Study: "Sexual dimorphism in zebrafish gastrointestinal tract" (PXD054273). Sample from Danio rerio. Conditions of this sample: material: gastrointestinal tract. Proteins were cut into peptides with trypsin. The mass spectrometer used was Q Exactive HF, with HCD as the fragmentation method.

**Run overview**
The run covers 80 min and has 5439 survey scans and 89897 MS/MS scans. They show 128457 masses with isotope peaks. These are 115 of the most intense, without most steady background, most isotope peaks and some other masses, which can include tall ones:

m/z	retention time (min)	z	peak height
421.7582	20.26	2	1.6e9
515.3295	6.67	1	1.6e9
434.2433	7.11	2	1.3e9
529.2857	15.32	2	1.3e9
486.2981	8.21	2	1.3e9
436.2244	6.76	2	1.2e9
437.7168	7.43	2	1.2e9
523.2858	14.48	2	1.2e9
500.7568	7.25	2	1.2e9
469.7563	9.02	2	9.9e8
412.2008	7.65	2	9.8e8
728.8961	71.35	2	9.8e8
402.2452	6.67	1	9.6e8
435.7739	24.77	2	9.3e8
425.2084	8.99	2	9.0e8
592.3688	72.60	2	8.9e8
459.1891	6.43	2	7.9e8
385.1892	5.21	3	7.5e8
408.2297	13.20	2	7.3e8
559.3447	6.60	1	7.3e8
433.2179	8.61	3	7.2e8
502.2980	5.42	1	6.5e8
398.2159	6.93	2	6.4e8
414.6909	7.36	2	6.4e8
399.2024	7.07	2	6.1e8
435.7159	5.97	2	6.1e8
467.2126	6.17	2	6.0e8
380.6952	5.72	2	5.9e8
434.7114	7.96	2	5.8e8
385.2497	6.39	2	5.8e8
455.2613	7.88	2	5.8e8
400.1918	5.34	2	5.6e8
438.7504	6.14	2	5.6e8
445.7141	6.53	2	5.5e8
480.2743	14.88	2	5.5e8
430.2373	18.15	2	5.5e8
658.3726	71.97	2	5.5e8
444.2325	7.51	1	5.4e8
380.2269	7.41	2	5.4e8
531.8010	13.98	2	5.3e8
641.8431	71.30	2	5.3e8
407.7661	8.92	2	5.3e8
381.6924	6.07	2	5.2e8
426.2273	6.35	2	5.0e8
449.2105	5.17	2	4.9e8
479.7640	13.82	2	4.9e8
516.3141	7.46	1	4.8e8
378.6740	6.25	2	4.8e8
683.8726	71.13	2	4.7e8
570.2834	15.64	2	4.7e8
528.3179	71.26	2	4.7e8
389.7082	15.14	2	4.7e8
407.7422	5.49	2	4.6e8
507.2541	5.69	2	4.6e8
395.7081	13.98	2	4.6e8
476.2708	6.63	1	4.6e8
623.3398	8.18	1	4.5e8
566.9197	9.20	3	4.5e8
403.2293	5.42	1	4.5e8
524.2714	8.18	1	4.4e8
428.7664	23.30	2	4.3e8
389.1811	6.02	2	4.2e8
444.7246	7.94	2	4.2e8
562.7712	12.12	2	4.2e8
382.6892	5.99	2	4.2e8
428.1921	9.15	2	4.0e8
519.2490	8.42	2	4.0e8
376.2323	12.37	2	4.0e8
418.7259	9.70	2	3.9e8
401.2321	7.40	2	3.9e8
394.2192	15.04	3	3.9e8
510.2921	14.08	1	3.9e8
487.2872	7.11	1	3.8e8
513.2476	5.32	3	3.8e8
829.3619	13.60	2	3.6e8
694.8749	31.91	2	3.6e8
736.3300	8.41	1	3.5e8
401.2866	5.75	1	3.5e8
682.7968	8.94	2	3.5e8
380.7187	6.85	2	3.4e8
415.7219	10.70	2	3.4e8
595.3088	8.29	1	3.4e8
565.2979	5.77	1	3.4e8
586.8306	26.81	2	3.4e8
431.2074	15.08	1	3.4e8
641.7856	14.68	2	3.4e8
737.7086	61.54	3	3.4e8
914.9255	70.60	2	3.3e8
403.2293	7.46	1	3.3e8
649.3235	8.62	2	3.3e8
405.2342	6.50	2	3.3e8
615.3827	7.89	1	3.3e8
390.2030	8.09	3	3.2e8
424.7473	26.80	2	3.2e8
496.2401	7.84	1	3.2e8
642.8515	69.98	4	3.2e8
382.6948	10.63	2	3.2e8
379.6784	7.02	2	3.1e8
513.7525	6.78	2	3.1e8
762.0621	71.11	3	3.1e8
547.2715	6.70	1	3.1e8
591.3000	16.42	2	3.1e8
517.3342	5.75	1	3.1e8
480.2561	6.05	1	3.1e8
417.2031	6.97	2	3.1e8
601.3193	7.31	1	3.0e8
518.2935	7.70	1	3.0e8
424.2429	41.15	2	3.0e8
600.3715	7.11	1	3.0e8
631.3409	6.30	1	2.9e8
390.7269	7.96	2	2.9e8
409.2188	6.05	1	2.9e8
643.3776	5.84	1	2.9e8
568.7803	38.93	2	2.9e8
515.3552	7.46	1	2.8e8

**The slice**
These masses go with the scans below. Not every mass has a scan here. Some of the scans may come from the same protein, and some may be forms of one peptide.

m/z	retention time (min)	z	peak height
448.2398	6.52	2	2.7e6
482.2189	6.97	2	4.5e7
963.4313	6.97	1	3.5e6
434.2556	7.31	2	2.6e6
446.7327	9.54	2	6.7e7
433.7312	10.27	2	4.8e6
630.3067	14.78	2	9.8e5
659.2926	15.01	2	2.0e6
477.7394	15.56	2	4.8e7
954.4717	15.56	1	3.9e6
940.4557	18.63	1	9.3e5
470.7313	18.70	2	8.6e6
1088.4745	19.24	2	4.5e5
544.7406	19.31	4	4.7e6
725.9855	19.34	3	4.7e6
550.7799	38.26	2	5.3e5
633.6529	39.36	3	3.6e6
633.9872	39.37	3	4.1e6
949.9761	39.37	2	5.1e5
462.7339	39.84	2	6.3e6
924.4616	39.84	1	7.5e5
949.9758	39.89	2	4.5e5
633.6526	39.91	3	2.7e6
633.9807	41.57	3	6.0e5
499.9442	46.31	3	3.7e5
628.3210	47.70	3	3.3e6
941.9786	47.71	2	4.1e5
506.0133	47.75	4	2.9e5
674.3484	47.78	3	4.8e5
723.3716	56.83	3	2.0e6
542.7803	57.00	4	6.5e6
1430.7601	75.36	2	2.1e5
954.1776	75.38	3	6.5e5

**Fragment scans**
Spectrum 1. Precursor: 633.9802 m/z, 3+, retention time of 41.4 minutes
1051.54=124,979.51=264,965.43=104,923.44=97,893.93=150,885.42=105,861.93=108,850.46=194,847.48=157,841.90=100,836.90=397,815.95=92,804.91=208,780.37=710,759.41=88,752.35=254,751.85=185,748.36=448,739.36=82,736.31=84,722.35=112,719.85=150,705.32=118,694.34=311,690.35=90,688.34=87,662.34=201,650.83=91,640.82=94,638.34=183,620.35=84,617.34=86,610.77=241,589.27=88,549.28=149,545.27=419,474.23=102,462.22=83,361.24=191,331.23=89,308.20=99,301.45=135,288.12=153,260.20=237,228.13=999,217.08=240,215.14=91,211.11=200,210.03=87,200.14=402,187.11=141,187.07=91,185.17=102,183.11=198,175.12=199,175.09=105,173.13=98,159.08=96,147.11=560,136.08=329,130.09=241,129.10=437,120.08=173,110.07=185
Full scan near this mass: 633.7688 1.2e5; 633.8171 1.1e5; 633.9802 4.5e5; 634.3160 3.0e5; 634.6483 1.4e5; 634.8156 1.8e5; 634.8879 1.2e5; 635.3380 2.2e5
Peak identities:
| m/z | ion |
|---|---|
| 147.11 | y1 |
| 260.20 | y2 |
| 331.23 | y3 |
| 650.83 | y10(2+) |
| 694.34 | y11(2+) |
| 751.85 | y12(2+) |
| 780.37 | y13(2+) |
| 836.90 | y14(2+) |
| 893.93 | y15(2+) |
| 228.13 | b2 |
| 129.10 | y1-H2O |
| 130.09 | y1-NH3 |
| 662.34 | y11-CH4SO(2+) |
| 719.85 | y12-CH4SO(2+) |
| 748.36 | y13-CH4SO(2+) |
| 804.91 | y14-CH4SO(2+) |
| 861.93 | y15-CH4SO(2+) |
| 885.42 | y15-NH3(2+) |
| 211.11 | b2-NH3 |
| 200.14 | a2 |
| 136.08 | Imm-Y |
| 752.35 | y12(2+) M+1 |
Possible identities:
1) INIGN[Deamidated]SYENRPM[Oxidation]YALK 0.90
2) INIGN[Deamidated]SYENRP[Oxidation]MYALK 0.05
The fragments leave the site open.

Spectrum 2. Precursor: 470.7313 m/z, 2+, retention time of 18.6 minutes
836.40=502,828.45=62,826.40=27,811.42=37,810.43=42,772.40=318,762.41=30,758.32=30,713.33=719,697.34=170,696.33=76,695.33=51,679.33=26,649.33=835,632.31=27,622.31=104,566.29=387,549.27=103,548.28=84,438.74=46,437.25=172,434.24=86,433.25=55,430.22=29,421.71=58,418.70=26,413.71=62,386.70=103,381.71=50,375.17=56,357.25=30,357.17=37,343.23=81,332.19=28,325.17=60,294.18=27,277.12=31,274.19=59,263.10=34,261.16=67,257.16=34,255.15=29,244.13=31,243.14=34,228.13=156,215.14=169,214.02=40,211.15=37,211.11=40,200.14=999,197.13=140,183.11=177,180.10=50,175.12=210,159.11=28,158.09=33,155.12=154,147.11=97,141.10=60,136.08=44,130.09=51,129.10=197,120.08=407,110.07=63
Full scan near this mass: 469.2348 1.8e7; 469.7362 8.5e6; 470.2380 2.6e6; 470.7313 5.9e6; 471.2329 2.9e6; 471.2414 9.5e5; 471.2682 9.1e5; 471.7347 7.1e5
Peak identities:
| m/z | ion |
|---|---|
| 175.12 | y1 |
| 274.19 | y2 |
| 437.25 | y3 |
| 566.29 | y4 |
| 713.33 | y5 |
| 357.17 | y5(2+) |
| 413.71 | y6(2+) |
| 228.13 | b2 |
| 375.17 | b3 |
| 158.09 | y1-NH3 |
| 257.16 | y2-NH3 |
| 649.33 | y5-CH4SO |
| 325.17 | y5-CH4SO(2+) |
| 762.41 | y6-CH4SO |
| 381.71 | y6-CH4SO(2+) |
| 211.11 | b2-NH3 |
| 200.14 | a2 |
| 438.74 | precursor-CH4SO(2+) |
| 136.08 | Imm-Y |
Possible identities:
1) NIM[Oxidation]EYVR 0.99

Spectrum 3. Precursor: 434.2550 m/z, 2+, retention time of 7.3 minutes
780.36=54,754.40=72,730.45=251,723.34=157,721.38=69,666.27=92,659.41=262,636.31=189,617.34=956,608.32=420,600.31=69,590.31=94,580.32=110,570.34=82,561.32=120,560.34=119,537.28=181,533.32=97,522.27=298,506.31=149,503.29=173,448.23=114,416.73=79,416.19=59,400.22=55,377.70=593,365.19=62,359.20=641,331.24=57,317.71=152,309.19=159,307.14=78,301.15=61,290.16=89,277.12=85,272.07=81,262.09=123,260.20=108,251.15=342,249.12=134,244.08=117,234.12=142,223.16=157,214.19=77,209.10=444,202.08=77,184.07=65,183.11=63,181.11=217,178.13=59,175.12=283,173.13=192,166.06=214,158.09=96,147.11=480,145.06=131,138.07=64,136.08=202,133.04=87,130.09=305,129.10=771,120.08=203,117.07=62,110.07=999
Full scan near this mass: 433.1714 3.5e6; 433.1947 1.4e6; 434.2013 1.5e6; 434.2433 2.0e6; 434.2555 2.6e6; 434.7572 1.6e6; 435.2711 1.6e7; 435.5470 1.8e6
Peak identities:
| m/z | ion |
|---|---|
| 147.11 | y1 |
| 260.20 | y2 |
| 331.24 | y3 |
| 560.34 | y6 |
| 659.41 | y7 |
| 730.45 | y8 |
| 209.10 | b2 |
| 365.19 | b4 |
| 537.28 | b6 |
| 608.32 | b7 |
| 129.10 | y1-H2O |
| 130.09 | y1-NH3 |
| 290.16 | b3-H2O |
| 448.23 | b5-H2O |
| 590.31 | b7-H2O |
| 181.11 | a2 |
| 580.32 | a7 |
| 301.15 | internal GTAA |
| 110.07 | Imm-H |
Possible identities:
1) HAVGTAAIK 0.99

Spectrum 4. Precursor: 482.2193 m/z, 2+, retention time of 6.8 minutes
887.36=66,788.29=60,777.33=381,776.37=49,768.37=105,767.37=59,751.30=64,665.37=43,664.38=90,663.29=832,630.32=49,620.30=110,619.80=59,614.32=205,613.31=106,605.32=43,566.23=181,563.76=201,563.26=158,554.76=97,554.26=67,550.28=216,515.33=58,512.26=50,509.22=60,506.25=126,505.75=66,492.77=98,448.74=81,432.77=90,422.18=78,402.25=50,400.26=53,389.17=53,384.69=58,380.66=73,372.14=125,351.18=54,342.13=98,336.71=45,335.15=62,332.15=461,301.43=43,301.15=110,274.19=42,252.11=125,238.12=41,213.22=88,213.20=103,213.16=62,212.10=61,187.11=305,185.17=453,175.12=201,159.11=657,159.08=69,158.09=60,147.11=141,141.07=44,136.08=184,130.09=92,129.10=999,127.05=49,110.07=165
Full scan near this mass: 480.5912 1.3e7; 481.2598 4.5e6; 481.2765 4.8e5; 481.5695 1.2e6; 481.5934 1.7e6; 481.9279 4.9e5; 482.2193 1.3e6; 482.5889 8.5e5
Peak identities:
| m/z | ion |
|---|---|
| 175.12 | y1 |
| 335.15 | y2 |
| 422.18 | y3 |
| 509.22 | y4 |
| 566.23 | y5 |
| 663.29 | y6 |
| 332.15 | y6(2+) |
| 777.33 | y7 |
| 389.17 | y7(2+) |
| 187.11 | b2 |
| 301.15 | b3 |
| 158.09 | y1-NH3 |
| 380.66 | y7-NH3(2+) |
| 159.11 | a2 |
Possible identities:
1) SVNPGSSC[Carbamidomethyl]R 0.99

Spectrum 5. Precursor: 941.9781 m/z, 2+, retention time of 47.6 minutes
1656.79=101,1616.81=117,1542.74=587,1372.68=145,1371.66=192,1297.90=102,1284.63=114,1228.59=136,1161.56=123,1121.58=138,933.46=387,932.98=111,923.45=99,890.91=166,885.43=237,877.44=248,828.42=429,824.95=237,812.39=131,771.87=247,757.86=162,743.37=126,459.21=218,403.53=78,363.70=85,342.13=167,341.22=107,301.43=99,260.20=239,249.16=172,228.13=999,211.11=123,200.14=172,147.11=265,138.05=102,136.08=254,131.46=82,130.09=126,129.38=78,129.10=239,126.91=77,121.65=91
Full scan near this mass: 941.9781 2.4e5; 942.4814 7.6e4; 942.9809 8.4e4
Compared with scan 1, the neutral mass is about 16.98 Da lighter. Recurring here: that scan's b2, y1 and y2. Moved by the same mass, divided by the ion's charge: scan 1's y12(2+) to 743.37, y13(2+) to 771.87, y14(2+) to 828.42, y15(2+) to 885.43.
Peak identities:
| m/z | ion |
|---|---|
| 147.11 | y1 |
| 260.20 | y2 |
| 1121.58 | y9 |
| 1284.63 | y10 |
| 1371.66 | y11 |
| 743.37 | y12(2+) |
| 1542.74 | y13 |
| 771.87 | y13(2+) |
| 828.42 | y14(2+) |
| 885.43 | y15(2+) |
| 228.13 | b2 |
| 341.22 | b3 |
| 1161.56 | b10 |
| 812.39 | b14(2+) |
| 129.10 | y1-H2O |
| 130.09 | y1-NH3 |
| 211.11 | b2-NH3 |
| 200.14 | a2 |
| 932.98 | precursor-H2O(2+) |
| 933.46 | precursor-NH3(2+) |
| 136.08 | Imm-Y |
Possible identities:
1) INIGNSYENRPMYALK 0.99

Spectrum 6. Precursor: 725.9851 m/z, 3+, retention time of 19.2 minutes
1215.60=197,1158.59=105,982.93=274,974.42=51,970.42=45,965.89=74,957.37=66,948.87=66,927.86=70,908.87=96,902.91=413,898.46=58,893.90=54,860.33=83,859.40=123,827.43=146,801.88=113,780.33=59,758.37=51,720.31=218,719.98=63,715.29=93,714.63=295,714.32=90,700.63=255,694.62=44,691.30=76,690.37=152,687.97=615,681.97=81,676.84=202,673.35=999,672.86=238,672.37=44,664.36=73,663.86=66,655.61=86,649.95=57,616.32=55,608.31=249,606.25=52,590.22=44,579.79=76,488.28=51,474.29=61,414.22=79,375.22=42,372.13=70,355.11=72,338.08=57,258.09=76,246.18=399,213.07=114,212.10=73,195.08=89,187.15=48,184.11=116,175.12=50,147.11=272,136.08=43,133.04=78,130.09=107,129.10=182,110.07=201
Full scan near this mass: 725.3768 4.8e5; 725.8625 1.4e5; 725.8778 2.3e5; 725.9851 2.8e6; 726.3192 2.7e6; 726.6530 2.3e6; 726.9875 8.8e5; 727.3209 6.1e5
Peak identities:
| m/z | ion |
|---|---|
| 147.11 | y1 |
| 246.18 | y2 |
| 375.22 | y3 |
| 474.29 | y4 |
| 690.37 | y6 |
| 827.43 | y7 |
| 414.22 | y7(2+) |
| 898.46 | y8 |
| 1158.59 | y10 |
| 579.79 | y10(2+) |
| 1215.60 | y11 |
| 608.31 | y11(2+) |
| 676.84 | y12(2+) |
| 758.37 | y13(2+) |
| 801.88 | y14(2+) |
| 859.40 | y15(2+) |
| 902.91 | y16(2+) |
| 982.93 | y17(2+) |
| 687.97 | y18(3+) |
| 212.10 | b2 |
| 372.13 | b3 |
| 965.89 | b17(2+) |
| 129.10 | y1-H2O |
| 130.09 | y1-NH3 |
| 893.90 | y16-H2O(2+) |
| 974.42 | y17-NH3(2+) |
| 195.08 | b2-NH3 |
| 355.11 | b3-NH3 |
| 957.37 | b17-NH3(2+) |
| 184.11 | a2 |
| 719.98 | precursor-H2O(3+) |
| 720.31 | precursor-NH3(3+) |
| 258.09 | internal PC[Carbamidomethyl] |
| 110.07 | Imm-H |
| 133.04 | Imm-C(cam) |
| 136.08 | Imm-Y |
Possible identities:
1) NPC[Carbamidomethyl]SDSYHGPYAHSEVEVK 0.99

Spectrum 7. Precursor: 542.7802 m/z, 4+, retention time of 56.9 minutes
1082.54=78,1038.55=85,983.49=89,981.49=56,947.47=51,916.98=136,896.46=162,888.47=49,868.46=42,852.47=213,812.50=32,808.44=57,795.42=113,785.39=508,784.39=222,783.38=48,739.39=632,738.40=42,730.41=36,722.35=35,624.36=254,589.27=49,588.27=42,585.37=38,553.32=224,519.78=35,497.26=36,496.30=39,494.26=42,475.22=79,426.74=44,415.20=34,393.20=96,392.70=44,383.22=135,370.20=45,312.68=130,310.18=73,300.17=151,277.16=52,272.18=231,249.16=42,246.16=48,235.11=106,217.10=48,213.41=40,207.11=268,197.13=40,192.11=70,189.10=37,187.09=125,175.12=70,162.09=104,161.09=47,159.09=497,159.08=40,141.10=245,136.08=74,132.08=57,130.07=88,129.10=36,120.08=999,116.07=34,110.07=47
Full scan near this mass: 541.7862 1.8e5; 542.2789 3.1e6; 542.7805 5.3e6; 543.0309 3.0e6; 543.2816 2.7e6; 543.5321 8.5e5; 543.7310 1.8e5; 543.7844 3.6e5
Peak identities:
| m/z | ion |
|---|---|
| 175.12 | y1 |
| 246.16 | y2 |
| 383.22 | y3 |
| 192.11 | y3(2+) |
| 496.30 | y4 |
| 553.32 | y5 |
| 277.16 | y5(2+) |
| 624.36 | y6 |
| 312.68 | y6(2+) |
| 739.39 | y7 |
| 370.20 | y7(2+) |
| 852.47 | y8 |
| 426.74 | y8(2+) |
| 1038.55 | y9 |
| 519.78 | y9(2+) |
| 888.47 | y16(2+) |
| 916.98 | y17(2+) |
| 235.11 | b2 |
| 722.35 | y7-NH3 |
| 217.10 | b2-H2O |
| 207.11 | a2 |
| 159.08 | internal TG |
| 272.18 | internal IW-CO |
| 300.17 | internal IW |
| 110.07 | Imm-H |
| 120.08 | Imm-F |
| 159.09 | Imm-W |
Possible identities:
1) FSTGGENRPAIWIDAGIHAR 0.99

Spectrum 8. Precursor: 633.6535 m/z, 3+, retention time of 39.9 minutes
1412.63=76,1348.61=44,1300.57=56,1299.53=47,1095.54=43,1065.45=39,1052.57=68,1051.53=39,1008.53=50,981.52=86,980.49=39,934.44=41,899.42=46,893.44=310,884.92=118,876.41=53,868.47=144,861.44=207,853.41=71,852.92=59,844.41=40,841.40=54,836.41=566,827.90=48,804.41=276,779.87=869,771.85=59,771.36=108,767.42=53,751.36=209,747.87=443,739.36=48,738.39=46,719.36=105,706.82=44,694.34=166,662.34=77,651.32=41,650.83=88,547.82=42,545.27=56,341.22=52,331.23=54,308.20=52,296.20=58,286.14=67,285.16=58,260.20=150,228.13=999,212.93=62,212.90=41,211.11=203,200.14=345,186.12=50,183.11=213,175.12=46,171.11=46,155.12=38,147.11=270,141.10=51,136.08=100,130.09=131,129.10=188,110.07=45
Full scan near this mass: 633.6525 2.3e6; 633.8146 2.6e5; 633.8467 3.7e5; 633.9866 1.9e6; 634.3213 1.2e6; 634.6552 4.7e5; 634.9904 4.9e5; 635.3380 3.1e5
Relative to scan 1, the neutral mass is about 0.98 Da lighter. The peaks in common include scan 1's b2, y1, y2, y3, y10(2+) and y11(2+). Shifted by that mass, divided by the ion's charge: scan 1's y12(2+) to 751.36, y13(2+) to 779.87, y14(2+) to 836.41, y15(2+) to 893.44.
Peak identities:
| m/z | ion |
|---|---|
| 147.11 | y1 |
| 260.20 | y2 |
| 331.23 | y3 |
| 738.39 | y6 |
| 1008.53 | y8 |
| 650.83 | y10(2+) |
| 694.34 | y11(2+) |
| 751.36 | y12(2+) |
| 779.87 | y13(2+) |
| 836.41 | y14(2+) |
| 893.44 | y15(2+) |
| 228.13 | b2 |
| 341.22 | b3 |
| 129.10 | y1-H2O |
| 130.09 | y1-NH3 |
| 662.34 | y11-CH4SO(2+) |
| 719.36 | y12-CH4SO(2+) |
| 747.87 | y13-CH4SO(2+) |
| 771.36 | y13-NH3(2+) |
| 804.41 | y14-CH4SO(2+) |
| 827.90 | y14-NH3(2+) |
| 861.44 | y15-CH4SO(2+) |
| 884.92 | y15-NH3(2+) |
| 211.11 | b2-NH3 |
| 200.14 | a2 |
| 171.11 | internal IG |
| 285.16 | internal NIG |
| 136.08 | Imm-Y |
Possible identities:
1) INIGNSYENRPM[Oxidation]YALK 0.99

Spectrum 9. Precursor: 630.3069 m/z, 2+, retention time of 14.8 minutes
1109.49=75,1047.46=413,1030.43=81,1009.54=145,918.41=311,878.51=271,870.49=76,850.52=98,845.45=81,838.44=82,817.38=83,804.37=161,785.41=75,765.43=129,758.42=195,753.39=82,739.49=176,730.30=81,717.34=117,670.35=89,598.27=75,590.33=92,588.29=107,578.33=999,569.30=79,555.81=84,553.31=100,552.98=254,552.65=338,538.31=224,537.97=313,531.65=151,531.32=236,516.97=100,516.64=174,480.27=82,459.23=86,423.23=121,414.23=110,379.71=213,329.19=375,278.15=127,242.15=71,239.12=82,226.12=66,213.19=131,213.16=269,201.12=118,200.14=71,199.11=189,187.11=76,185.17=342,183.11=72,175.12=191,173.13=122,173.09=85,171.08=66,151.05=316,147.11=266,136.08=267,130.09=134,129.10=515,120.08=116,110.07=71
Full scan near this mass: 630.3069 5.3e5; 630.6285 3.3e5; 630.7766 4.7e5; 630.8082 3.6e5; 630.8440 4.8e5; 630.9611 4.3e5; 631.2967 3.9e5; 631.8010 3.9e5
Peak identities:
| m/z | ion |
|---|---|
| 175.12 | y1 |
| 329.19 | y3 |
| 588.29 | y5 |
| 717.34 | y6 |
| 804.37 | y7 |
| 918.41 | y8 |
| 1047.46 | y9 |
| 213.16 | b2 |
| 1030.43 | y9-NH3 |
| 185.17 | a2 |
Possible identities:
1) VLENSEC[Carbamidomethyl]VPGR 0.99

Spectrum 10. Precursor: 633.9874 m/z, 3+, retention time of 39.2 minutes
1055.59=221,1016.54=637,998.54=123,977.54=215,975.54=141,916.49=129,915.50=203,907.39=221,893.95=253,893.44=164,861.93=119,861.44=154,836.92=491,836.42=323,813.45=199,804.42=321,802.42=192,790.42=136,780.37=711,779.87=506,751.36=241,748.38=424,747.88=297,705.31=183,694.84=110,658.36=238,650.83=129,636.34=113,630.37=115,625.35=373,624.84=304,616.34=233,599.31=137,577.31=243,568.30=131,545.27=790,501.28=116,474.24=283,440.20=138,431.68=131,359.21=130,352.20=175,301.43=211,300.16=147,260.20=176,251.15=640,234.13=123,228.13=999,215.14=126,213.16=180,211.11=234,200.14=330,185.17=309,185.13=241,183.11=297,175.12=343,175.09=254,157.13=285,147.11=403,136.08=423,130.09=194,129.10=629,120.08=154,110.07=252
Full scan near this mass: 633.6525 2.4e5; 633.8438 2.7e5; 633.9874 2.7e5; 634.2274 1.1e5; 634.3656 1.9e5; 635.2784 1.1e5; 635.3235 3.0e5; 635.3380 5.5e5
Peak identities:
| m/z | ion |
|---|---|
| 147.11 | y1 |
| 260.20 | y2 |
| 650.83 | y10(2+) |
| 751.36 | y12(2+) |
| 779.87 | y13(2+) |
| 836.42 | y14(2+) |
| 893.44 | y15(2+) |
| 228.13 | b2 |
| 599.31 | b6 |
| 129.10 | y1-H2O |
| 130.09 | y1-NH3 |
| 747.88 | y13-CH4SO(2+) |
| 804.42 | y14-CH4SO(2+) |
| 861.44 | y15-CH4SO(2+) |
| 211.11 | b2-NH3 |
| 200.14 | a2 |
| 136.08 | Imm-Y |
| 748.38 | y13-CH4SO(2+) M+1 |
| 780.37 | y13(2+) M+1 |
| 836.92 | y14(2+) M+1 |
| 893.95 | y15(2+) M+1 |
Possible identities:
1) INIGNSYENRPM[Oxidation]YALK picked at isotope +1 0.85
2) INIGNSYENRP[Oxidation]MYALK picked at isotope +1 0.05
The fragments leave the site open.

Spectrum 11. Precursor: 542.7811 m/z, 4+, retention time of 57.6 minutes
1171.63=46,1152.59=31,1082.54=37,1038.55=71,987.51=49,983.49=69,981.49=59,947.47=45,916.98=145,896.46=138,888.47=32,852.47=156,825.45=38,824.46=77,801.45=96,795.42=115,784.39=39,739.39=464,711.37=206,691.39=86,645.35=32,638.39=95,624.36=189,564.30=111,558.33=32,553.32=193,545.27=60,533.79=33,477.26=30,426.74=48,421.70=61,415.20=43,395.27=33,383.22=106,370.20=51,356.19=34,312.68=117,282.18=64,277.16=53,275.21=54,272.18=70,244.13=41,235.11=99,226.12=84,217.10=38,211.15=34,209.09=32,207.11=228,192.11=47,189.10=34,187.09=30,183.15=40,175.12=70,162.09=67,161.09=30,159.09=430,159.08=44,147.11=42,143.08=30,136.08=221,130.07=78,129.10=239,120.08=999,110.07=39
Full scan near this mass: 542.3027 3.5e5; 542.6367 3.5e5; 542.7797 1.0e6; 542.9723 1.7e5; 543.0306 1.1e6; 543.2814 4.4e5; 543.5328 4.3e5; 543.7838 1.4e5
The same precursor as scan 7. Recurring here: scan 7's y6(2+), y7, y7(2+), y8, y8(2+), y9, y16(2+) and y17(2+).
Peak identities:
| m/z | ion |
|---|---|
| 175.12 | y1 |
| 383.22 | y3 |
| 192.11 | y3(2+) |
| 553.32 | y5 |
| 277.16 | y5(2+) |
| 624.36 | y6 |
| 312.68 | y6(2+) |
| 739.39 | y7 |
| 370.20 | y7(2+) |
| 852.47 | y8 |
| 426.74 | y8(2+) |
| 1038.55 | y9 |
| 888.47 | y16(2+) |
| 916.98 | y17(2+) |
| 235.11 | b2 |
| 217.10 | b2-H2O |
| 207.11 | a2 |
| 159.08 | internal TG |
| 282.18 | internal PAI |
| 415.20 | internal WID |
| 110.07 | Imm-H |
| 120.08 | Imm-F |
| 159.09 | Imm-W |
Possible identities:
1) FSTGGENRPAIWIDAGIHAR 0.99

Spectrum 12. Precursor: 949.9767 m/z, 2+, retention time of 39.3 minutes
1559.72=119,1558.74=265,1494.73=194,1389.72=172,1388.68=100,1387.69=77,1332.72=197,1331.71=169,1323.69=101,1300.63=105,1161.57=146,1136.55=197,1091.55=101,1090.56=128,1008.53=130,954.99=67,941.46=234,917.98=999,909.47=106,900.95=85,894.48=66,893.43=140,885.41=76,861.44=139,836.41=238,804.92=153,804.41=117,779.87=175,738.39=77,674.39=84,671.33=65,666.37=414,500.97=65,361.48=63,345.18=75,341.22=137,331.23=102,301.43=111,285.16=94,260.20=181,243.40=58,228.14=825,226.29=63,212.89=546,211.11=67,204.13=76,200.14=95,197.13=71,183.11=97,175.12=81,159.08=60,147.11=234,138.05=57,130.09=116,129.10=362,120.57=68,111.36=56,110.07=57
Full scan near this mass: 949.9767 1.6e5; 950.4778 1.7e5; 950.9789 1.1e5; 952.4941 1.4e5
The same neutral mass as scan 8, at another charge. Shared peaks include scan 8's y1, y2, y3, y6, y8, y13(2+), y14(2+) and y15(2+).
Peak identities:
| m/z | ion |
|---|---|
| 147.11 | y1 |
| 260.20 | y2 |
| 331.23 | y3 |
| 738.39 | y6 |
| 894.48 | y7 |
| 1008.53 | y8 |
| 1300.63 | y10 |
| 1387.69 | y11 |
| 1558.74 | y13 |
| 779.87 | y13(2+) |
| 836.41 | y14(2+) |
| 893.43 | y15(2+) |
| 228.14 | b2 |
| 341.22 | b3 |
| 1161.57 | b10 |
| 129.10 | y1-H2O |
| 130.09 | y1-NH3 |
| 1494.73 | y13-CH4SO |
| 804.41 | y14-CH4SO(2+) |
| 861.44 | y15-CH4SO(2+) |
| 211.11 | b2-NH3 |
| 200.14 | a2 |
| 917.98 | precursor-CH4SO(2+) |
| 941.46 | precursor-NH3(2+) |
| 285.16 | internal NIG |
| 804.92 | y14-CH4SO(2+) M+1 |
| 1388.68 | y11 M+1 |
Possible identities:
1) INIGNSYENRPM[Oxidation]YALK 0.99

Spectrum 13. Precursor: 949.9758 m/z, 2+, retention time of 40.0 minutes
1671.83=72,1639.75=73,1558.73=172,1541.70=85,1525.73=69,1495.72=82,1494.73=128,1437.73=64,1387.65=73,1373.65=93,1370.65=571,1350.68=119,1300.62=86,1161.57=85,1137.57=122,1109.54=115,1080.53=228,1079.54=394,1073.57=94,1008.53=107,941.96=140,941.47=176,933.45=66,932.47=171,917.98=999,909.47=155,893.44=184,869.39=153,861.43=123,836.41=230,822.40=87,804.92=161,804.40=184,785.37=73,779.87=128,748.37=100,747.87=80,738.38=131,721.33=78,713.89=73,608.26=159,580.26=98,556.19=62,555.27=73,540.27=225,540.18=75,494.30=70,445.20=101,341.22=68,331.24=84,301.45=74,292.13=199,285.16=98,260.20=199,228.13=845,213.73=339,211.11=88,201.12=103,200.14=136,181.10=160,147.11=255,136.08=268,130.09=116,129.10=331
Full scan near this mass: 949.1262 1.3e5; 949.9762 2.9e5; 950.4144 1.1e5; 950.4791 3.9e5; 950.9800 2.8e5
The same neutral mass as scan 8, at another charge and at about the same time. Recurring here: that scan's y1, y2, y3, y6, y8, y13(2+), y14(2+) and y15(2+).
Peak identities:
| m/z | ion |
|---|---|
| 147.11 | y1 |
| 260.20 | y2 |
| 331.24 | y3 |
| 494.30 | y4 |
| 738.38 | y6 |
| 1008.53 | y8 |
| 1137.57 | y9 |
| 1300.62 | y10 |
| 1387.65 | y11 |
| 1558.73 | y13 |
| 779.87 | y13(2+) |
| 1671.83 | y14 |
| 836.41 | y14(2+) |
| 893.44 | y15(2+) |
| 228.13 | b2 |
| 341.22 | b3 |
| 1161.57 | b10 |
| 1639.75 | b14 |
| 129.10 | y1-H2O |
| 130.09 | y1-NH3 |
| 1370.65 | y11-NH3 |
| 1494.73 | y13-CH4SO |
| 1541.70 | y13-NH3 |
| 747.87 | y13-CH4SO(2+) |
| 861.43 | y15-CH4SO(2+) |
| 211.11 | b2-NH3 |
| 200.14 | a2 |
| 917.98 | precursor-CH4SO(2+) |
| 941.47 | precursor-NH3(2+) |
| 285.16 | internal NIG |
| 136.08 | Imm-Y |
| 748.37 | y13-CH4SO(2+) M+1 |
Possible identities:
1) INIGNSYENRPM[Oxidation]YALK 0.99

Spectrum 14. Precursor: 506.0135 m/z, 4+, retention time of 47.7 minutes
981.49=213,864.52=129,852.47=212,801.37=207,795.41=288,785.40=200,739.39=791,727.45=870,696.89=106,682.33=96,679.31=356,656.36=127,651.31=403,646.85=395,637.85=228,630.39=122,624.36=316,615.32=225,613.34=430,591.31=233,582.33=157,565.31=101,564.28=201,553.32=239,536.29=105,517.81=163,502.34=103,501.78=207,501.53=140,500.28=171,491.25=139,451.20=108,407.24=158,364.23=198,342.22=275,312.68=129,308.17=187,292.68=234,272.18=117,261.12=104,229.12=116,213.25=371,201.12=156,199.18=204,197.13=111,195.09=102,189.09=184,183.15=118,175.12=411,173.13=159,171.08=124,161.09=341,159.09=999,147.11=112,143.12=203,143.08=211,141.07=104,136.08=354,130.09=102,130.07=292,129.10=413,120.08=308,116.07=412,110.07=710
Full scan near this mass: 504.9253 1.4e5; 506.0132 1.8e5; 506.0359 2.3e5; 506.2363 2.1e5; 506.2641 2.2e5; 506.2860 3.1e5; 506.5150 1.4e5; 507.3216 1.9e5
Compared with scan 7, the neutral mass is about 147.07 Da lighter. Recurring here: scan 7's y1, y5, y6, y6(2+), y7 and y8.
Peak identities:
| m/z | ion |
|---|---|
| 175.12 | y1 |
| 553.32 | y5 |
| 624.36 | y6 |
| 312.68 | y6(2+) |
| 739.39 | y7 |
| 852.47 | y8 |
| 189.09 | b2 |
| 171.08 | b2-H2O |
| 161.09 | a2 |
| 308.17 | internal GIH |
| 110.07 | Imm-H |
| 159.09 | Imm-W |
Possible identities:
1) STGGENRPAIWIDAGIHAR 0.90

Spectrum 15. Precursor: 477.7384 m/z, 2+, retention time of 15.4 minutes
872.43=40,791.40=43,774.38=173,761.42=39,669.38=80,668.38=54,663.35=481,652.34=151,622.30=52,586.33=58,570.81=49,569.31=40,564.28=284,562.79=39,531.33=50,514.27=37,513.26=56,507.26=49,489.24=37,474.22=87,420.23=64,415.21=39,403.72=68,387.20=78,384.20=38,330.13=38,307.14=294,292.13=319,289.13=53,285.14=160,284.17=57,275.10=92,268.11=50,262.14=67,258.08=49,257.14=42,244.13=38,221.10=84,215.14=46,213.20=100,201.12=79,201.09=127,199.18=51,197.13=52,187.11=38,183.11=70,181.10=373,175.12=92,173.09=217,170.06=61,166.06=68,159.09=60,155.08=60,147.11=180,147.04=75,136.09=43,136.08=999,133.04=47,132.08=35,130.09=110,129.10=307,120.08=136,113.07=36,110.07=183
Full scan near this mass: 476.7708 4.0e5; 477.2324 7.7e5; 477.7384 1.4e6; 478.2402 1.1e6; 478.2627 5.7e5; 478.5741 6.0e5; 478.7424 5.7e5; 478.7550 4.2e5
Peak identities:
| m/z | ion |
|---|---|
| 147.11 | y1 |
| 307.14 | y2 |
| 420.23 | y3 |
| 507.26 | y4 |
| 564.28 | y5 |
| 663.35 | y6 |
| 791.40 | y7 |
| 292.13 | b2 |
| 129.10 | y1-H2O |
| 130.09 | y1-NH3 |
| 289.13 | y2-H2O |
| 489.24 | y4-H2O |
| 774.38 | y7-NH3 |
| 387.20 | y7-H2O(2+) |
| 275.10 | b2-NH3 |
| 183.11 | internal SI-H2O |
| 201.12 | internal SI |
| 244.13 | internal VGS |
| 133.04 | Imm-C(cam) |
| 136.08 | Imm-Y |
Possible identities:
1) YQVGSIC[Carbamidomethyl]K 0.99

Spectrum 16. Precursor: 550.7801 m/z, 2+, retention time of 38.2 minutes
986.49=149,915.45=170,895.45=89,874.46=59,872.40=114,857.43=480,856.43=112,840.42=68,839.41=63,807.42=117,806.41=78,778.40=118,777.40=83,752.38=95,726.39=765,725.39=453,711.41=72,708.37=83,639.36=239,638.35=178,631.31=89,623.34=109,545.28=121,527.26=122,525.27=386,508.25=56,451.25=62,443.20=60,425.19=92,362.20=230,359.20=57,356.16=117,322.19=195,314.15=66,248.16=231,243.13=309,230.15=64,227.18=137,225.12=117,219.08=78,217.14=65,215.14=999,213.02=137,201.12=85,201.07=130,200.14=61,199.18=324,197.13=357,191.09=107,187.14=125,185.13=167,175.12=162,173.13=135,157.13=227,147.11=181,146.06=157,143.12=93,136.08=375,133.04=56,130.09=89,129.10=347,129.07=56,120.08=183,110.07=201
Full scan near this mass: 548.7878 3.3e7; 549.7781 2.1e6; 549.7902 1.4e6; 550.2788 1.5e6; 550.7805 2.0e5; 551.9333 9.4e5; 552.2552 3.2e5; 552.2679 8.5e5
Peak identities:
| m/z | ion |
|---|---|
| 147.11 | y1 |
| 248.16 | y2 |
| 362.20 | y3 |
| 525.27 | y4 |
| 638.35 | y5 |
| 725.39 | y6 |
| 856.43 | y7 |
| 243.13 | b2 |
| 129.10 | y1-H2O |
| 130.09 | y1-NH3 |
| 230.15 | y2-H2O |
| 508.25 | y4-NH3 |
| 225.12 | b2-H2O |
| 356.16 | b3-H2O |
| 443.20 | b4-H2O |
| 215.14 | a2 |
| 136.08 | Imm-Y |
| 639.36 | y5 M+1 |
| 726.39 | y6 M+1 |
| 857.43 | y7 M+1 |
Possible identities:
1) ELMSLYNTK picked at isotope +2 0.99

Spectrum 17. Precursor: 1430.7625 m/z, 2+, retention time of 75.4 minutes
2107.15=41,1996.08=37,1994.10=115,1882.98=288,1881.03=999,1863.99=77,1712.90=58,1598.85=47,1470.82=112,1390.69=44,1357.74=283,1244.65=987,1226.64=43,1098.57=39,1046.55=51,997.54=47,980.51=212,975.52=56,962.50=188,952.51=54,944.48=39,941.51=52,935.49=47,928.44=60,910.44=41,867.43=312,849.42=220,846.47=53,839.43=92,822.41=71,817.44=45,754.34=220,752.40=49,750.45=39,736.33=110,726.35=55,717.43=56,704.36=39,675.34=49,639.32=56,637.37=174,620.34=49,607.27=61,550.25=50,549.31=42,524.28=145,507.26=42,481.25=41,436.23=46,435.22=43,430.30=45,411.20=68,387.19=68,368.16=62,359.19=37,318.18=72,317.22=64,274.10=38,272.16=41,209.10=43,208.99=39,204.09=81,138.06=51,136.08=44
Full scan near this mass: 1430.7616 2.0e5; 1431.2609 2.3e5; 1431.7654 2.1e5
Peak identities:
| m/z | ion |
|---|---|
| 317.22 | y3 |
| 430.30 | y4 |
| 717.43 | y6 |
| 846.47 | y7 |
| 975.52 | y8 |
| 1046.55 | y9 |
| 1244.65 | y11 |
| 1357.74 | y12 |
| 1470.82 | y13 |
| 1712.90 | y15 |
| 1881.03 | y17 |
| 1994.10 | y18 |
| 997.54 | y18(2+) |
| 2107.15 | y19 |
| 274.10 | b3 |
| 387.19 | b4 |
| 550.25 | b5 |
| 607.27 | b6 |
| 754.34 | b7 |
| 867.43 | b8 |
| 980.51 | b9 |
| 1390.69 | b13 |
| 1226.64 | y11-H2O |
| 1863.99 | y17-NH3 |
| 736.33 | b7-H2O |
| 849.42 | b8-H2O |
| 962.50 | b9-H2O |
| 359.19 | a4 |
| 726.35 | a7 |
| 839.43 | a8 |
| 952.51 | a9 |
| 272.16 | internal TGL |
| 318.18 | internal GFL |
| 368.16 | internal YGF |
| 411.20 | internal PANQ |
| 435.22 | internal TGLY |
| 481.25 | internal LYGF |
| 524.28 | internal PANQI |
| 637.37 | internal PANQII |
| 136.08 | Imm-Y |
Possible identities:
1) DTGLYGFLLPANQIIPTAEETWLGLK 0.99

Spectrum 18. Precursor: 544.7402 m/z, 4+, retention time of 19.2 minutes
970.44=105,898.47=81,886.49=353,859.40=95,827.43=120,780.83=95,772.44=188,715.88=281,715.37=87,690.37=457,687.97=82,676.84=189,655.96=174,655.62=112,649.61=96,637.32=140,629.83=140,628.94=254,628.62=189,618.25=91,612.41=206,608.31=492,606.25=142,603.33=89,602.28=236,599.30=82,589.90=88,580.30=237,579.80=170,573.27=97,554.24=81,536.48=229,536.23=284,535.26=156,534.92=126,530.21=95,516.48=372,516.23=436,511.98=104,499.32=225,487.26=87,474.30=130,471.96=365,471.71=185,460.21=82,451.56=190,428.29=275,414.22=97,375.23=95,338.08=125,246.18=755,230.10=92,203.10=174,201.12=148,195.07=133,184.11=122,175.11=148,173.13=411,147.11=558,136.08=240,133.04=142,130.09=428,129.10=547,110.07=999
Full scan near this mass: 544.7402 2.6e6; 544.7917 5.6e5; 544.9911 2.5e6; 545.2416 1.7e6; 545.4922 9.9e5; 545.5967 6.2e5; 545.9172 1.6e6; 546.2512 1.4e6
The same neutral mass as scan 6, at another charge and at about the same time. Shared peaks include that scan's y7, y7(2+), y8, y10(2+), y11(2+), y12(2+), y15(2+) and y18(3+).
Peak identities:
| m/z | ion |
|---|---|
| 147.11 | y1 |
| 246.18 | y2 |
| 375.23 | y3 |
| 474.30 | y4 |
| 603.33 | y5 |
| 690.37 | y6 |
| 827.43 | y7 |
| 414.22 | y7(2+) |
| 898.47 | y8 |
| 579.80 | y10(2+) |
| 608.31 | y11(2+) |
| 676.84 | y12(2+) |
| 451.56 | y12(3+) |
| 534.92 | y14(3+) |
| 859.40 | y15(2+) |
| 573.27 | y15(3+) |
| 602.28 | y16(3+) |
| 655.62 | y17(3+) |
| 687.97 | y18(3+) |
| 516.23 | y18(4+) |
| 129.10 | y1-H2O |
| 130.09 | y1-NH3 |
| 599.30 | y11-H2O(2+) |
| 195.07 | b2-NH3 |
| 184.11 | a2 |
| 110.07 | Imm-H |
| 133.04 | Imm-C(cam) |
| 136.08 | Imm-Y |
| 516.48 | y18(4+) M+1 |
| 580.30 | y10(2+) M+1 |
| 655.96 | y17(3+) M+1 |
Possible identities:
1) NPC[Carbamidomethyl]SDSYHGPYAHSEVEVK 0.99

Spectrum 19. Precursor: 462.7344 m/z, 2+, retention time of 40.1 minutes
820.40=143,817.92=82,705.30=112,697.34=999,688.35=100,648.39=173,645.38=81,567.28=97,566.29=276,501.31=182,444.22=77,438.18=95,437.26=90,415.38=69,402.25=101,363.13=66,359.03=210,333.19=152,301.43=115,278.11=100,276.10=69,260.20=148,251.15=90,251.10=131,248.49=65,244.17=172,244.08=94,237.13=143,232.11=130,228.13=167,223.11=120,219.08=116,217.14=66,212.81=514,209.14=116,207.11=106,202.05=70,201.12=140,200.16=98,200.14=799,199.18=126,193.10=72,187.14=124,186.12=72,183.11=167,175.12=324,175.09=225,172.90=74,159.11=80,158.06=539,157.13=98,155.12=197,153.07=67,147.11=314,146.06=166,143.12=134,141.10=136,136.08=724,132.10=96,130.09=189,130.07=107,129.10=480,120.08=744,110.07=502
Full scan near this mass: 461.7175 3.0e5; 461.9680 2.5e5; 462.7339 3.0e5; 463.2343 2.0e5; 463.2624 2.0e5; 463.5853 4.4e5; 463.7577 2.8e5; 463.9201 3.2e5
Compared with scan 2, this peptide measures about 15.99 Da lighter. Recurring here: that scan's b2, y1, y3 and y4. Shifted by that mass: scan 2's y5 to 697.34.
Peak identities:
| m/z | ion |
|---|---|
| 175.12 | y1 |
| 437.26 | y3 |
| 566.29 | y4 |
| 697.34 | y5 |
| 228.13 | b2 |
| 200.14 | a2 |
| 136.08 | Imm-Y |
Possible identities:
1) NIMEYVR 0.85

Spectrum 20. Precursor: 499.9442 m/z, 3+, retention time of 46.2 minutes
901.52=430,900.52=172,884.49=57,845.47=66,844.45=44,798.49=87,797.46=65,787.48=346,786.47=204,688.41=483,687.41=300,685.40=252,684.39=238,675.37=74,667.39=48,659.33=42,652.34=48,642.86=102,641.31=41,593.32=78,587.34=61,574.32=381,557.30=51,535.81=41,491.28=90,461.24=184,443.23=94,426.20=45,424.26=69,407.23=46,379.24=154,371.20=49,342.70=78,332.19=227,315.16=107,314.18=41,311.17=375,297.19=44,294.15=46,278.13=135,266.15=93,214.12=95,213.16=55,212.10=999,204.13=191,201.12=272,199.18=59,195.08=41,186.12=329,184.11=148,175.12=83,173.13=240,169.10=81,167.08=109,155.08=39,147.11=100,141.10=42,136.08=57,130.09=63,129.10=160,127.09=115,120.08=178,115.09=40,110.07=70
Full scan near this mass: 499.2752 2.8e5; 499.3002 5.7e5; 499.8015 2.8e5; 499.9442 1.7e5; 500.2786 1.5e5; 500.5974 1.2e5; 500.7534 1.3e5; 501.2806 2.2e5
Peak identities:
| m/z | ion |
|---|---|
| 147.11 | y1 |
| 659.33 | y6 |
| 844.45 | y7 |
| 535.81 | y9(2+) |
| 593.32 | y10(2+) |
| 642.86 | y11(2+) |
| 214.12 | b2 |
| 129.10 | y1-H2O |
| 130.09 | y1-NH3 |
| 186.12 | a2 |
| 110.07 | Imm-H |
| 120.08 | Imm-F |
Possible identities:
1) NVVDLIK[Carbamidomethyl]GHGNFK 0.25
2) NVVDLIKGH[Carbamidomethyl]GNFK 0.10
The fragments leave the site open.

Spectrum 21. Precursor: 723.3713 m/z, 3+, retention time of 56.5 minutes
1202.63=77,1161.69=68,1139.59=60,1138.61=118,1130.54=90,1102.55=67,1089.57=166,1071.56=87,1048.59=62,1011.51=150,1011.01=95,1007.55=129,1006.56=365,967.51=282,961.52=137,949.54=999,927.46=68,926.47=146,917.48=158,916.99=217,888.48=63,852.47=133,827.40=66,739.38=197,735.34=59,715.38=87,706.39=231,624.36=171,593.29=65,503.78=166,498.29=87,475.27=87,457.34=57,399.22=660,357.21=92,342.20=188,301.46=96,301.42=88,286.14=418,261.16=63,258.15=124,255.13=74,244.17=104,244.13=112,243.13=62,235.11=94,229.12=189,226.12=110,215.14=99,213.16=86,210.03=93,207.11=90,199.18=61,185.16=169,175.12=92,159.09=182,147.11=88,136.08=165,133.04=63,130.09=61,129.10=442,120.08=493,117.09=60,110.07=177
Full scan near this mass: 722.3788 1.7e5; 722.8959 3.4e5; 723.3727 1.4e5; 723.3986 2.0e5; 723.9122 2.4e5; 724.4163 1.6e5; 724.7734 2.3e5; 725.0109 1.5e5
The same neutral mass as scan 7, in a different charge state and at about the same time. The peaks in common include that scan's b2, y1, y6, y7, y8, y16(2+) and y17(2+).
Peak identities:
| m/z | ion |
|---|---|
| 175.12 | y1 |
| 624.36 | y6 |
| 739.38 | y7 |
| 852.47 | y8 |
| 888.48 | y16(2+) |
| 916.99 | y17(2+) |
| 967.51 | y18(2+) |
| 1011.01 | y19(2+) |
| 235.11 | b2 |
| 1130.54 | b11 |
| 715.38 | b13(2+) |
| 207.11 | a2 |
| 110.07 | Imm-H |
| 120.08 | Imm-F |
| 159.09 | Imm-W |
| 1011.51 | y19(2+) M+1 |
Possible identities:
1) FSTGGENRPAIWIDAGIHAR 0.90

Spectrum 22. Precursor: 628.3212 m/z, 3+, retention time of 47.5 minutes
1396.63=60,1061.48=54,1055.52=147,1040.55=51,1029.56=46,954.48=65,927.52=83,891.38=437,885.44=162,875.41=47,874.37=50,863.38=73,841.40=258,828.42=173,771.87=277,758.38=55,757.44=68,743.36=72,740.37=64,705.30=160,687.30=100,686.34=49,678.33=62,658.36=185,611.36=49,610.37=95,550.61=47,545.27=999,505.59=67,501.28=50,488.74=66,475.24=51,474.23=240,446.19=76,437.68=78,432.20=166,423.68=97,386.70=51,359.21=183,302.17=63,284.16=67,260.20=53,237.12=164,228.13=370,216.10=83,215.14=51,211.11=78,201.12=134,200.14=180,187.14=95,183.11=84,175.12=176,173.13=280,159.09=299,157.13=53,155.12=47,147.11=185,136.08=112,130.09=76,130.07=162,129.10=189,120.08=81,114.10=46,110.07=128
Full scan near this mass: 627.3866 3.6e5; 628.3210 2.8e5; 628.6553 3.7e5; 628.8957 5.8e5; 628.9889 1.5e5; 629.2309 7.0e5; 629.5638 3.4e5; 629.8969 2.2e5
The same neutral mass as scan 5, in a different charge state and at about the same time. Recurring here: scan 5's b2, y1, y2, y12(2+), y13(2+), y14(2+) and y15(2+).
Peak identities:
| m/z | ion |
|---|---|
| 147.11 | y1 |
| 260.20 | y2 |
| 686.34 | y11(2+) |
| 743.36 | y12(2+) |
| 771.87 | y13(2+) |
| 828.42 | y14(2+) |
| 885.44 | y15(2+) |
| 228.13 | b2 |
| 129.10 | y1-H2O |
| 130.09 | y1-NH3 |
| 211.11 | b2-NH3 |
| 200.14 | a2 |
| 136.08 | Imm-Y |
Possible identities:
1) INIGNSYENRPMYALK 0.90

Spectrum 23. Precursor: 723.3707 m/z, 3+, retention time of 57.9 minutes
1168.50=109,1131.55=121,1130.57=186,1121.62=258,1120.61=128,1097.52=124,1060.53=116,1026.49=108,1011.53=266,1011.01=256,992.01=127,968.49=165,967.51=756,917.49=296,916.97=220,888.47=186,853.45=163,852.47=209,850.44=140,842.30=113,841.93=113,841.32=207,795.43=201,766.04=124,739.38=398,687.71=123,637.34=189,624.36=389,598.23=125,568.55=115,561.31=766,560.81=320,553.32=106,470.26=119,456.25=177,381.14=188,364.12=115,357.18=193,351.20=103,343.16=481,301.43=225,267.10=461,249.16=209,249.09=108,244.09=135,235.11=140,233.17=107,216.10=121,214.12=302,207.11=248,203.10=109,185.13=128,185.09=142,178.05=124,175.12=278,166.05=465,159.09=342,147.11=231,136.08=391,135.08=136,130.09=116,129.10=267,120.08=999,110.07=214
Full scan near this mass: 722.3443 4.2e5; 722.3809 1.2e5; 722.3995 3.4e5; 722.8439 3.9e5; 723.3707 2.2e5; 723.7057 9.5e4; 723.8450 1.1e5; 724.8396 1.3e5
Same neutral mass as scan 7, in a different charge state. The peaks in common include that scan's b2, y1, y5, y6, y7, y8, y16(2+) and y17(2+).
Peak identities:
| m/z | ion |
|---|---|
| 175.12 | y1 |
| 553.32 | y5 |
| 624.36 | y6 |
| 739.38 | y7 |
| 852.47 | y8 |
| 795.43 | y14(2+) |
| 888.47 | y16(2+) |
| 916.97 | y17(2+) |
| 967.51 | y18(2+) |
| 1011.01 | y19(2+) |
| 235.11 | b2 |
| 1130.57 | b11 |
| 207.11 | a2 |
| 216.10 | internal TGG |
| 244.09 | internal GGE |
| 357.18 | internal IDAG |
| 110.07 | Imm-H |
| 120.08 | Imm-F |
| 159.09 | Imm-W |
Possible identities:
1) FSTGGENRPAIWIDAGIHAR 0.99

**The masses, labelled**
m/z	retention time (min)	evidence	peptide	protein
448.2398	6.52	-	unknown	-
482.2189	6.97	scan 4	SVNPGSSC[Carbamidomethyl]R	cpa4
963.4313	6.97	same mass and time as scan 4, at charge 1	SVNPGSSC[Carbamidomethyl]R	cpa4
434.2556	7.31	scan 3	HAVGTAAIK	cpa4
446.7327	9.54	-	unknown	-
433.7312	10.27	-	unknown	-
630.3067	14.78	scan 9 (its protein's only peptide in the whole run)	VLENSEC[Carbamidomethyl]VPGR	ptpn23b (rests on one peptide)
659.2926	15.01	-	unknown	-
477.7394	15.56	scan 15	YQVGSIC[Carbamidomethyl]K	cpa4
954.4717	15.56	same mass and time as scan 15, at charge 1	YQVGSIC[Carbamidomethyl]K	cpa4
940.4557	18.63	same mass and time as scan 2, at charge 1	NIM[Oxidation]EYVR	cpa4
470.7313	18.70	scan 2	NIM[Oxidation]EYVR	cpa4
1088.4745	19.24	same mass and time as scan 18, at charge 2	NPC[Carbamidomethyl]SDSYHGPYAHSEVEVK	cpa4
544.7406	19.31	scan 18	NPC[Carbamidomethyl]SDSYHGPYAHSEVEVK	cpa4
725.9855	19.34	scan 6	NPC[Carbamidomethyl]SDSYHGPYAHSEVEVK	cpa4
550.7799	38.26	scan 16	ELMSLYNTK picked at isotope +2	cpa4
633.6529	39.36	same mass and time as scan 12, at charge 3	INIGNSYENRPM[Oxidation]YALK	cpa4
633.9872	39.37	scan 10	INIGNSYENRPM[Oxidation]YALK picked at isotope +1 (site uncertain)	cpa4
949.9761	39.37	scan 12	INIGNSYENRPM[Oxidation]YALK	cpa4
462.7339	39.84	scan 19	NIMEYVR	cpa4
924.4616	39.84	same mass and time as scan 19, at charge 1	NIMEYVR	cpa4
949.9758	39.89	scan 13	INIGNSYENRPM[Oxidation]YALK	cpa4
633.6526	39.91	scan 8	INIGNSYENRPM[Oxidation]YALK	cpa4
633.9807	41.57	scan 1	INIGN[Deamidated]SYENRPM[Oxidation]YALK (site uncertain)	cpa4
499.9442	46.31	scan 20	NVVDLIK[Carbamidomethyl]GHGNFK (only a guess)	cpa4, if the peptide is right
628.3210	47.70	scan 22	INIGNSYENRPMYALK	cpa4
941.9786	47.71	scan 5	INIGNSYENRPMYALK	cpa4
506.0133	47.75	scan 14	STGGENRPAIWIDAGIHAR	cpa4
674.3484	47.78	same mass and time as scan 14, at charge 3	STGGENRPAIWIDAGIHAR	cpa4
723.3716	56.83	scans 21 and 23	FSTGGENRPAIWIDAGIHAR	cpa4
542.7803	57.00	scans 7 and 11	FSTGGENRPAIWIDAGIHAR	cpa4
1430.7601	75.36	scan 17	DTGLYGFLLPANQIIPTAEETWLGLK	cpa4
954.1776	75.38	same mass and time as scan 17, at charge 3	DTGLYGFLLPANQIIPTAEETWLGLK	cpa4

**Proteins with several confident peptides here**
- Scans 1, 2, 3, 4, 5, 6, 7, 8, 10, 11, 12, 13, 14, 15, 16, 17, 18, 19, 21, 22 and 23: 10 peptides of Carboxypeptidase A4 (cpa4, Q6GMH9). These scans cover residues 144-179, 239-247, 267-285, 328-353 and 381-413 of its 417 residues. Scan 20 may belong here too.